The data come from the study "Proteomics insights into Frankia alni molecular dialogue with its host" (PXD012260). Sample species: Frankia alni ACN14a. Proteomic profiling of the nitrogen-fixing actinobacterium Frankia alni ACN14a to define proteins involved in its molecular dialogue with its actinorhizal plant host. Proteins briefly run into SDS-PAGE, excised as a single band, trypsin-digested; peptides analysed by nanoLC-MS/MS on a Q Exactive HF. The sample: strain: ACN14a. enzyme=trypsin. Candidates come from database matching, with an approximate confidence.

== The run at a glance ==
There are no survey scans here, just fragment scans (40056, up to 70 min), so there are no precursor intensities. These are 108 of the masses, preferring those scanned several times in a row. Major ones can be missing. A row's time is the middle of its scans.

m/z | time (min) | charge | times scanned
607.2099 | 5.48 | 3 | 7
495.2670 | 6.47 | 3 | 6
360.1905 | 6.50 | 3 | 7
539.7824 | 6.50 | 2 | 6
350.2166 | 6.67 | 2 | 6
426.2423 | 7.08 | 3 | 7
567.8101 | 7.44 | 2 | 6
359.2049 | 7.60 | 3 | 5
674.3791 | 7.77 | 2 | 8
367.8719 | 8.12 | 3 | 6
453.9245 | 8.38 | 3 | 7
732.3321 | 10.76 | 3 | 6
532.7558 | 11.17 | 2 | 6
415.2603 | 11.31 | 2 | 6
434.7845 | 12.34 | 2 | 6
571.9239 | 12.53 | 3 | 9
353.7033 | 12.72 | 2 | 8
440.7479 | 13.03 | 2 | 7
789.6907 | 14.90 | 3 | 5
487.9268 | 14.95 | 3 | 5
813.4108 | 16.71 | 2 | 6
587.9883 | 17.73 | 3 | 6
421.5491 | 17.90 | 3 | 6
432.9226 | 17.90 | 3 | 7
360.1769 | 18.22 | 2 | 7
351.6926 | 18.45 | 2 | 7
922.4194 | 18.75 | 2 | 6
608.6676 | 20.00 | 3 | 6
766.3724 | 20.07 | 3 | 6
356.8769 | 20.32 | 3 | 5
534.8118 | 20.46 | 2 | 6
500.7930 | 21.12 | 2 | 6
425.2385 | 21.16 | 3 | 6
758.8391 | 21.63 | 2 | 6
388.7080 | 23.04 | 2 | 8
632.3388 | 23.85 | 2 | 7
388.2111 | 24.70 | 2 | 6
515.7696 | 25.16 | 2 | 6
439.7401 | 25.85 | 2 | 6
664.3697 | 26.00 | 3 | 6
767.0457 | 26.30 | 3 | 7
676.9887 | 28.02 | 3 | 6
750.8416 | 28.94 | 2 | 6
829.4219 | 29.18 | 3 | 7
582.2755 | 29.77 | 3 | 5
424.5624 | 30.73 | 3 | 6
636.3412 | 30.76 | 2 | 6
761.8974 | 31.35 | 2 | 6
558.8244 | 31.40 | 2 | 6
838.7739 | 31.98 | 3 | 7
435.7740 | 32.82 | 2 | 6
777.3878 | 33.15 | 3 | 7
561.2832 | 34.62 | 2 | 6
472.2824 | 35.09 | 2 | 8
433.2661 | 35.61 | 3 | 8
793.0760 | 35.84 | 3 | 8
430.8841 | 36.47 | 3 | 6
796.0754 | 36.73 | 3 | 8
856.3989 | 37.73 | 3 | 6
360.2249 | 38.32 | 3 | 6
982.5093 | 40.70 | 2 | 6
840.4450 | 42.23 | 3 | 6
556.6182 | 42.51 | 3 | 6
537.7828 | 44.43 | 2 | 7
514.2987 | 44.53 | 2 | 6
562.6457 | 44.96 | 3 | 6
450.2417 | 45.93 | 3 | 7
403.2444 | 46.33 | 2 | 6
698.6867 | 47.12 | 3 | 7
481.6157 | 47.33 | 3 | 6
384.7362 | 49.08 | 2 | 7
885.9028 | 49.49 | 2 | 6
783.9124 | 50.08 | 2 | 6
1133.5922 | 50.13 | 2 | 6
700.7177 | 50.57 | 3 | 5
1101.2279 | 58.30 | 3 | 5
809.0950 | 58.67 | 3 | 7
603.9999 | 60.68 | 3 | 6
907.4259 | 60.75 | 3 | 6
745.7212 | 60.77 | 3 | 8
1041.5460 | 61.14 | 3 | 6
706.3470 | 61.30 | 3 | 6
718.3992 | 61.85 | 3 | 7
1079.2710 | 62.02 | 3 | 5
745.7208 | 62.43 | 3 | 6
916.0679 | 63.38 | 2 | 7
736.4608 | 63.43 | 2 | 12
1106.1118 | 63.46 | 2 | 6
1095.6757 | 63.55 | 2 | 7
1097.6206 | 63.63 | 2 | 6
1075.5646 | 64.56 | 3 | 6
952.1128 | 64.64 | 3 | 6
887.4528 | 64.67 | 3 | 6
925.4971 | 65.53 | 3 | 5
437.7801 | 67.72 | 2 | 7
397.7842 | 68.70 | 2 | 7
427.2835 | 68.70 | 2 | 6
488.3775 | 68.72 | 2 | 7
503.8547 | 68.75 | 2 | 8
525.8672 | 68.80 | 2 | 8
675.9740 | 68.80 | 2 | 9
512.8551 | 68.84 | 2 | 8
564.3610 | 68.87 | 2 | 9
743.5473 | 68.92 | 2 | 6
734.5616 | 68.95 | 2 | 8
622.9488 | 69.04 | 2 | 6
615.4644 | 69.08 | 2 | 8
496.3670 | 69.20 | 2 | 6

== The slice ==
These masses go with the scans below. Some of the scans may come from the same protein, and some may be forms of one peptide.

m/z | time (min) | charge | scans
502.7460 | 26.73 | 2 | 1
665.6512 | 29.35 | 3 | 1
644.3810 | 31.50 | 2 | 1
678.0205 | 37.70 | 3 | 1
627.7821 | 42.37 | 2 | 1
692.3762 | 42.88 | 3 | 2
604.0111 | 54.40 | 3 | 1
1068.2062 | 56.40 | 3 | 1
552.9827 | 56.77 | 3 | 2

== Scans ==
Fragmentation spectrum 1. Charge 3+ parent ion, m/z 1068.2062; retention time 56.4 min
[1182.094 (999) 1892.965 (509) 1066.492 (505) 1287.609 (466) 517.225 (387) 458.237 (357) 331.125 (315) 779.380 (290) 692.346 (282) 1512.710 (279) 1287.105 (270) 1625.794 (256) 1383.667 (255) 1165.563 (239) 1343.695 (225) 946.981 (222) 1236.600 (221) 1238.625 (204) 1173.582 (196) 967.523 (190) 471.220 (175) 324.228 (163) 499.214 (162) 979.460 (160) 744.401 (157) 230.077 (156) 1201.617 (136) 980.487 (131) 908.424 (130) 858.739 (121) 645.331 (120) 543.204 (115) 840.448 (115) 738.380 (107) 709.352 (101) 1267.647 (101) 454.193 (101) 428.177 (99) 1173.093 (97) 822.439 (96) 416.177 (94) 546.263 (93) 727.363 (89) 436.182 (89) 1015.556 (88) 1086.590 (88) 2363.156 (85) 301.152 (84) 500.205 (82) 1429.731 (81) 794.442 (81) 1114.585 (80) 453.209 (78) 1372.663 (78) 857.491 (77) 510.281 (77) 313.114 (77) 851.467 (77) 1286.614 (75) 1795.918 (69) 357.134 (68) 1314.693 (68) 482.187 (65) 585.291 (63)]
Ions assigned: 458.24 y4, 692.35 y6 +PH, 779.38 y7 +S, 908.42 y8 +E, 979.46 y9 +A, 1066.49 y10 +S, 1165.56 y11 +V, 1236.60 y12 +A, 1383.67 y13 +F, 1512.71 y14 +E, 1625.79 y15 +L, 1892.97 y18 +PGL, 946.98 y18++, 2363.16 y23, 1182.09 y23++, 1238.63 y24++ +I, 1343.70 y26++ +PI, 301.15 b3 +SVN, 416.18 b4 +D, 517.23 b5 +T, 727.36 b7 +PI, 840.45 b8 +I, 1173.58 y23-NH3++, 499.21 b5-H2O, 500.21 b5-NH3, 709.35 b7-H2O, 822.44 b8-H2O, 230.08 internal-ND, 313.11 internal-NDT-H2O, 324.23 internal-PII, 331.13 internal-NDT, 428.18 internal-NDTP, 471.22 internal-PTASN
Candidate sequences: {"SVNDTPIIPTASNPGLLEFAVSAESPHPADR": 0.99}
Protein: Oxidoreductase (FRAAL5341, Q0REX8)

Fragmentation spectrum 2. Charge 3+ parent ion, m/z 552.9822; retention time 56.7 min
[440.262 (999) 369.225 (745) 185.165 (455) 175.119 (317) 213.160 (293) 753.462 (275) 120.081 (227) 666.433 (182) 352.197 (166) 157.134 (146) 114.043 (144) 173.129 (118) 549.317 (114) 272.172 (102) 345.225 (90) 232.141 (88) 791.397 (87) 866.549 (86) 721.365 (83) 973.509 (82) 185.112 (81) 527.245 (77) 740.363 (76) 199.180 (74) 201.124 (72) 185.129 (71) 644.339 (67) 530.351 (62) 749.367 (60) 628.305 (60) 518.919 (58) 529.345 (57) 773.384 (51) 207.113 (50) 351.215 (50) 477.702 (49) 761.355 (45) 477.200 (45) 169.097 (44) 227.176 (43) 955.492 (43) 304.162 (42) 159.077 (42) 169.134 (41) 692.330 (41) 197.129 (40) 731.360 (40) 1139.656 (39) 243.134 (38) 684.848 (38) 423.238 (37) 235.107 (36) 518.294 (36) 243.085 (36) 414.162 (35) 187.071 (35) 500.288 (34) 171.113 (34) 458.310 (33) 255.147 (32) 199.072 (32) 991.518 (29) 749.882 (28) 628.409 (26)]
Ions assigned: 175.12 y1 +R, 272.17 y2 +P, 369.23 y3 +P, 185.11 y3++, 440.26 y4 +A, 666.43 y6 +LI, 753.46 y7 +S, 866.55 y8 +L, 1139.66 y11 +GSE, 213.16 b2 +VL, 518.29 b5 +FSA, 791.40 b8 +GSE, 991.52 b10 +LS, 255.15 y2-NH3, 351.22 y3-H2O, 352.20 y3-NH3, 423.24 y4-NH3, 500.29 b5-H2O, 644.34 b7-H2O, 773.38 b8-H2O, 973.51 b10-H2O, 185.17 a2, 157.13 internal-IA-CO, 159.08 internal-SA, 169.10 internal-AP, 173.13 internal-LS-CO, 185.13 internal-IA, 199.18 internal-LI-CO, 201.12 internal-LS, 207.11 internal-FS-CO, 227.18 internal-LI, 235.11 internal-FS, 243.13 internal-EL, 120.08 Imm-F
Candidate sequences: {"VLFSAGSELSLIAPPR": 0.99}
Protein: Oxidoreductase (FRAAL5341, Q0REX8)

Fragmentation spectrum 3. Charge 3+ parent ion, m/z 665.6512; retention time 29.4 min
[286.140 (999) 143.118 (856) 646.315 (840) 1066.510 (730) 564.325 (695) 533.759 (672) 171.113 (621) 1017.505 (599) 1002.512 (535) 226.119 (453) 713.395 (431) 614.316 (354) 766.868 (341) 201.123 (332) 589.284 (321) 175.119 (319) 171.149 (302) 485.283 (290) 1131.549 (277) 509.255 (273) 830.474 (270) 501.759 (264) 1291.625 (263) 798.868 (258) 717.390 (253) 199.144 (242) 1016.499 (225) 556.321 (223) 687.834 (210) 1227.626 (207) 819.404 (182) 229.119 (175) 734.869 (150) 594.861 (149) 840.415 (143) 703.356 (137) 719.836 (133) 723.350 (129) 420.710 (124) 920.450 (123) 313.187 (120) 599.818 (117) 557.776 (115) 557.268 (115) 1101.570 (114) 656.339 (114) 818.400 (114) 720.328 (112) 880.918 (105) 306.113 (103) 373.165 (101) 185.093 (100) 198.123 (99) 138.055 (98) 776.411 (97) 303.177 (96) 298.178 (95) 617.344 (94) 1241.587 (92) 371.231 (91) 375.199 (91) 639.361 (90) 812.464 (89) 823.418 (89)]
Ions assigned: 175.12 y1 +R, 485.28 y5, 556.32 y6 +A, 703.36 y7 +M(ox), 840.42 y8 +H, 420.71 y8++, 1066.51 y10 +PE, 533.76 y10++, 1291.63 y12 +PQ, 646.32 y12++, 719.84 y13++ +M(ox), 798.87 y15++ +SA, 171.11 b2 +GL, 286.14 b3 +D, 639.36 y7-CH4SO, 1002.51 y10-CH4SO, 501.76 y10-CH4SO++, 1227.63 y12-CH4SO, 614.32 y12-CH4SO++, 687.83 y13-CH4SO++, 766.87 y15-CH4SO++, 143.12 a2, 198.12 internal-PQ-CO, 201.12 internal-LS, 226.12 internal-PQ, 229.12 internal-LD, 306.11 internal-SAM(ox)
Candidate sequences: {"GLDLSAM(ox)PQPEHM(ox)APAAAR": 0.99}
Protein: Oxidoreductase (FRAAL5341, Q0REX8)

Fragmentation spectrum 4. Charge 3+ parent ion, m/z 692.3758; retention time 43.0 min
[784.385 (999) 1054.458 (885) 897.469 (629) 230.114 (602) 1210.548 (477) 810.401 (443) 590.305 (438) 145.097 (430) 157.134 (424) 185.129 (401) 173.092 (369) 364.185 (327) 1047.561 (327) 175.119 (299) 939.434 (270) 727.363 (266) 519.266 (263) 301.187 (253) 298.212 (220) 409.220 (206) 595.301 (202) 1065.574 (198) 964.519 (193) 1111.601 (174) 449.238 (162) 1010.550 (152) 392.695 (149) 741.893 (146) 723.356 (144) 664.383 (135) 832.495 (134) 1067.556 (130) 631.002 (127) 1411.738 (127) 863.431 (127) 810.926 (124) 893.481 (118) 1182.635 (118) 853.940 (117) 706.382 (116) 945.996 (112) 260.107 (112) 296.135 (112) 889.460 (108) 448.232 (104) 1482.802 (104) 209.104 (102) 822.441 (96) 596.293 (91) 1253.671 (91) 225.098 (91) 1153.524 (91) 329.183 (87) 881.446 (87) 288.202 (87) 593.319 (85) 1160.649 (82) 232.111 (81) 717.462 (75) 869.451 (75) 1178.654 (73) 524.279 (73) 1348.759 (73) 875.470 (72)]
Ions assigned: 175.12 y1 +R, 448.23 y3 +WS, 519.27 y4 +A, 590.31 y5 +A, 727.36 y6 +H, 364.19 y6++, 784.39 y7 +G, 392.70 y7++, 897.47 y8 +L, 449.24 y8++, 1010.55 y9 +I, 1111.60 y10 +T, 1182.64 y11 +A, 1253.67 y12 +A, 1411.74 y14 +GT, 706.38 y14++, 1482.80 y15 +A, 741.89 y15++, 853.94 y17++ +SH, 889.46 y18++ +A, 946.00 y19++ +L, 631.00 y19+++, 185.13 b2 +AI, 298.21 b3 +L, 664.38 b7, 822.44 b9 +GT, 893.48 b10 +A, 964.52 b11 +A, 1065.57 b12 +T, 1178.65 b13 +I, 1348.76 b15 +LG, 875.47 b10-H2O, 1047.56 b12-H2O, 524.28 b12-H2O++, 1160.65 b13-H2O, 157.13 a2, 145.10 internal-TA-CO, 173.09 internal-TA, 209.10 internal-HA, 225.10 internal-SH, 230.11 internal-AGT, 296.14 internal-ASH, 409.22 internal-LASH
Candidate sequences: {"AILASHAGTAATILGHAAWSR": 0.99}
Protein: Oxidoreductase (FRAAL5341, Q0REX8)

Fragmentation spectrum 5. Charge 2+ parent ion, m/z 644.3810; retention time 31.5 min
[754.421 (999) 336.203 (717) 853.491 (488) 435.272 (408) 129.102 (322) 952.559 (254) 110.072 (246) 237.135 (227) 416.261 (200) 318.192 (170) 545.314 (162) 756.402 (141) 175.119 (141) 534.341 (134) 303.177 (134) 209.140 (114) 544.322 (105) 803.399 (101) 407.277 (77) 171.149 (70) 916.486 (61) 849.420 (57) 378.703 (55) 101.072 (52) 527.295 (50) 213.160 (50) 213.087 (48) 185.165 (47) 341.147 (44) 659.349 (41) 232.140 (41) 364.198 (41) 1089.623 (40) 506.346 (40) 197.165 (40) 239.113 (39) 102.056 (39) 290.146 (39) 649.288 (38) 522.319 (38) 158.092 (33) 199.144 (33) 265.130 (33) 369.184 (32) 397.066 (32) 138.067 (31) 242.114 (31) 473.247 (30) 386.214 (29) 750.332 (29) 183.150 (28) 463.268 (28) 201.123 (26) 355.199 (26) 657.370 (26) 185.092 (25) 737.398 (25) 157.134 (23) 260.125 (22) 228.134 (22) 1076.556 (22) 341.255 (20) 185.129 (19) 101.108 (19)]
Ions assigned: 175.12 y1 +R, 232.14 y2 +G, 386.21 y4 +PG, 473.25 y5 +S, 657.37 y7 +AL, 754.42 y8 +P, 853.49 y9 +V, 952.56 y10 +V, 1089.62 y11 +H, 545.31 y11++, 199.14 b2 +VV, 336.20 b3 +H, 435.27 b4 +V, 534.34 b5 +V, 158.09 y1-NH3, 737.40 y8-NH3, 318.19 b3-H2O, 171.15 a2, 407.28 a4, 506.35 a5, 157.13 internal-AL-CO, 185.09 internal-SP, 185.13 internal-AL, 201.12 internal-LS, 209.14 internal-VH-CO, 237.14 internal-VH, 242.11 internal-SPG, 355.20 internal-LSPG, 110.07 Imm-H
Candidate sequences: {"VVHVVPALSPGGR": 0.99}
Protein: Oxidoreductase (FRAAL5341, Q0REX8)

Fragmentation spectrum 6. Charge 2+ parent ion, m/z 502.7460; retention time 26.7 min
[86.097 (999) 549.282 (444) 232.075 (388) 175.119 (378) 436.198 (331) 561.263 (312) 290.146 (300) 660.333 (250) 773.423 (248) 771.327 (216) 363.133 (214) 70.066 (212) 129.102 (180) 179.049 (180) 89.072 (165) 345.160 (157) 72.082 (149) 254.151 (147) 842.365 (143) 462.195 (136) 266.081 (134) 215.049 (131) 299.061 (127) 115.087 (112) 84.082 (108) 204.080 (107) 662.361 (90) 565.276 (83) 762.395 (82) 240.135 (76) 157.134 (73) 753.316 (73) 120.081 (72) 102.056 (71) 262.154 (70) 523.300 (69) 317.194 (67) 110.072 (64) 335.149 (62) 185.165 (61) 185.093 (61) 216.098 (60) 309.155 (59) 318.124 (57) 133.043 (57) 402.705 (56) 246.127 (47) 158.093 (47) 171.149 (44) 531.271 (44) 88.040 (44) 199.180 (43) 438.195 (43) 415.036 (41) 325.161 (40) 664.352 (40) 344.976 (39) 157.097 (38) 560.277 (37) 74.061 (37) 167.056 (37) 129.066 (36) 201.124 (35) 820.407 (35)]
Ions assigned: 175.12 y1 +R, 290.15 y2 +D, 462.20 y4 +GD, 561.26 y5 +V, 660.33 y6 +V, 773.42 y7 +L, 232.08 b2 +AC(cam), 345.16 b3 +L, 158.09 y1-NH3, 204.08 a2, 129.10 internal-VG-CO, 157.10 internal-VG, 72.08 Imm-V, 86.10 Imm-L/I, 88.04 Imm-D, 133.04 Imm-C(cam)
Candidate sequences: {"AC(cam)LVVGDDR": 0.99}
Protein: Oxidoreductase (FRAAL5341, Q0REX8)
Probably co-isolated: EGRPSEDAILTC(cam)R (3+, m/z 501.91): 335.15 y2, 436.20 y3, 549.28 y4, 662.36 y5, 771.33 b7, 842.37 b8

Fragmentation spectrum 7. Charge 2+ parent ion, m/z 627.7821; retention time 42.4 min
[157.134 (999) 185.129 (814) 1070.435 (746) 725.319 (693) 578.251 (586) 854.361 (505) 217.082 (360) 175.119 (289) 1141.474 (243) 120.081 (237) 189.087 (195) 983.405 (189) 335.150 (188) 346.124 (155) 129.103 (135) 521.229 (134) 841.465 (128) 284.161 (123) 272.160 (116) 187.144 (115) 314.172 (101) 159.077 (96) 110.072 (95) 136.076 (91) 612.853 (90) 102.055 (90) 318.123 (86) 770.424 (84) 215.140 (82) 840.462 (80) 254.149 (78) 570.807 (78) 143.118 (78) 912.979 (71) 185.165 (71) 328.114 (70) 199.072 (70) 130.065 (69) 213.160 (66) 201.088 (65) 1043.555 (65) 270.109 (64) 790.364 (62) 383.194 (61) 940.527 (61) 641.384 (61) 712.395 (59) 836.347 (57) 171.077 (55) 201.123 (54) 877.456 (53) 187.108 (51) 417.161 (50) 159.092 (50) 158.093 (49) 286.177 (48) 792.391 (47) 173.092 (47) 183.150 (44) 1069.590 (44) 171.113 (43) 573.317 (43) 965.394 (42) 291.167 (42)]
Ions assigned: 175.12 y1 +R, 335.15 y2 +C(cam), 521.23 y3 +W, 578.25 y4 +G, 725.32 y5 +F, 854.36 y6 +E, 983.41 y7 +E, 1070.44 y8 +S, 1141.47 y9 +A, 185.13 b2 +LA, 272.16 b3 +S, 158.09 y1-NH3, 318.12 y2-NH3, 836.35 y6-H2O, 965.39 y7-H2O, 254.15 b3-H2O, 383.19 b4-H2O, 157.13 a2, 159.08 internal-AS, 189.09 internal-SE-CO, 199.07 internal-SE-H2O, 217.08 internal-SE, 328.11 internal-SEE-H2O, 346.12 internal-SEE, 417.16 internal-ASEE, 102.06 Imm-E, 120.08 Imm-F, 159.09 Imm-W
Candidate sequences: {"LASEEFGWC(cam)R": 0.99}
Protein: Oxidoreductase (FRAAL5341, Q0REX8)

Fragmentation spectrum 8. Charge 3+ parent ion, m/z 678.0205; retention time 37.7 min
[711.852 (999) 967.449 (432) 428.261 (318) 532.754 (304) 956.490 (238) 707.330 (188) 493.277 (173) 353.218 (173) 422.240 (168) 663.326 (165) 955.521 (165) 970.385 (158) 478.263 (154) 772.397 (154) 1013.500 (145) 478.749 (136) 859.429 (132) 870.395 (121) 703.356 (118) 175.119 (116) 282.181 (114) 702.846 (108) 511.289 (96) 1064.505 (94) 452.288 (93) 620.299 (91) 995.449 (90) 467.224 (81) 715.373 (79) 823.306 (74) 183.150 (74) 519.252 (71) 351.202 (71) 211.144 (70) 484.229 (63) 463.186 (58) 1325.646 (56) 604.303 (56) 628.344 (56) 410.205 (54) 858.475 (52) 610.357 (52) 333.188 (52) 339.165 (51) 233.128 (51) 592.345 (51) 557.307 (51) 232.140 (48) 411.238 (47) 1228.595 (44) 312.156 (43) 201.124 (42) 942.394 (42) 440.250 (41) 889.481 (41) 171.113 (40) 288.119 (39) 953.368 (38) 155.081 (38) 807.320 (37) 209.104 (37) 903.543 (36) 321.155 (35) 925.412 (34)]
Ions assigned: 175.12 y1 +R, 428.26 y4 +PGV, 557.31 y5 +E, 628.34 y6 +A, 715.37 y7 +S, 772.40 y8 +G, 859.43 y9 +S, 956.49 y10 +P, 478.75 y10++, 1013.50 y11 +G, 1228.60 y14 +GSA, 1325.65 y15 +P, 663.33 y15++, 711.85 y16++ +P, 440.25 b5, 511.29 b6 +A, 610.36 b7 +V, 411.24 y4-NH3, 702.85 y16-H2O++, 351.20 b4-H2O, 422.24 b5-H2O, 493.28 b6-H2O, 592.35 b7-H2O, 155.08 internal-PG, 171.11 internal-AV, 183.15 internal-PL-CO, 211.14 internal-PL, 282.18 internal-APL, 288.12 internal-SAE, 339.17 internal-PPGS, 353.22 internal-APLA, 410.21 internal-PPGSA, 452.29 internal-PLAAV, 467.22 internal-PPGSAG
Candidate sequences: {"SAPLAAVPPGSAGPSGSAEPGVR": 0.99}
Protein: Oxidoreductase (FRAAL5341, Q0REX8)
Probably co-isolated: YMHNYNFPPYSTGETGR (3+, m/z 678.63): 232.14 y2, 333.19 y3, 519.25 y5, 620.30 y6, 707.33 y7, 870.40 y8, 967.45 y9, 970.39 b7, 1064.51 y10

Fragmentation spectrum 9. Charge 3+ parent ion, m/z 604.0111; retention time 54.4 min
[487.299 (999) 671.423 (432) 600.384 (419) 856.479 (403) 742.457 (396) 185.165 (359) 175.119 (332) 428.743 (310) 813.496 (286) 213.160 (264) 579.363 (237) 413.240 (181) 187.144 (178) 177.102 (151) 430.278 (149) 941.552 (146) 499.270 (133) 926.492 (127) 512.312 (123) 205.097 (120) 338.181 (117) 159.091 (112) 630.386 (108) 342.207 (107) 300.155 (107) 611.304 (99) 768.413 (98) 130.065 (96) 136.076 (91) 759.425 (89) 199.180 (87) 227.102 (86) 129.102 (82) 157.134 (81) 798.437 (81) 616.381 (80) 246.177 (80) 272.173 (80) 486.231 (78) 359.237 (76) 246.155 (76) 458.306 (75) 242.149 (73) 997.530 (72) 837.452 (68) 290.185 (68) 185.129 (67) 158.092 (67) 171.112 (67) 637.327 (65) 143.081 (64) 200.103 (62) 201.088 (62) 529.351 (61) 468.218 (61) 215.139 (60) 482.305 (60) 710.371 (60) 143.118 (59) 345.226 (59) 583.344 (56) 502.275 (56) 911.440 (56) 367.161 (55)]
Ions assigned: 175.12 y1 +R, 246.16 y2 +A, 359.24 y3 +L, 430.28 y4 +A, 487.30 y5 +G, 600.38 y6 +L, 671.42 y7 +A, 742.46 y8 +A, 813.50 y9 +A, 941.55 y11 +GA, 213.16 b2 +LV, 342.21 b3 +E, 413.24 b4 +A, 512.31 b5 +V, 583.34 b6 +A, 798.44 b9 +TGG, 926.49 b11 +AG, 997.53 b12 +A, 158.09 y1-NH3, 185.17 a2, 143.08 internal-AA, 143.12 internal-AV-CO, 157.13 internal-AL-CO, 171.11 internal-AV, 185.13 internal-AL, 200.10 internal-AGA, 201.09 internal-EA, 242.15 internal-AVA, 300.16 internal-VEA
Candidate sequences: {"LVEAVATGGAGAAAALGALAR": 0.99}
Protein: Oxidoreductase (FRAAL5341, Q0REX8)

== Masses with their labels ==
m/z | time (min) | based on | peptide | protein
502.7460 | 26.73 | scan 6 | AC(cam)LVVGDDR | Oxidoreductase (Q0REX8)
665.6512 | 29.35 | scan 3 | GLDLSAM(ox)PQPEHM(ox)APAAAR | Oxidoreductase (Q0REX8)
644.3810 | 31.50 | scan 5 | VVHVVPALSPGGR | Oxidoreductase (Q0REX8)
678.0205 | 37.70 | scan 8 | SAPLAAVPPGSAGPSGSAEPGVR | Oxidoreductase (Q0REX8)
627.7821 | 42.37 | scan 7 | LASEEFGWC(cam)R | Oxidoreductase (Q0REX8)
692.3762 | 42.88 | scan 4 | AILASHAGTAATILGHAAWSR | Oxidoreductase (Q0REX8)
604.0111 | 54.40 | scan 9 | LVEAVATGGAGAAAALGALAR | Oxidoreductase (Q0REX8)
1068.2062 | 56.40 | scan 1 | SVNDTPIIPTASNPGLLEFAVSAESPHPADR | Oxidoreductase (Q0REX8)
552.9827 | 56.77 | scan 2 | VLFSAGSELSLIAPPR | Oxidoreductase (Q0REX8)

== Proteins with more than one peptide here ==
- Scans 1, 2, 3, 4, 5, 6, 7, 8 and 9: 9 peptides of Oxidoreductase (FRAAL5341, Q0REX8). These scans cover residues 229-257, 260-296, 316-347, 423-443, 458-470 and 482-512 of its 578 residues.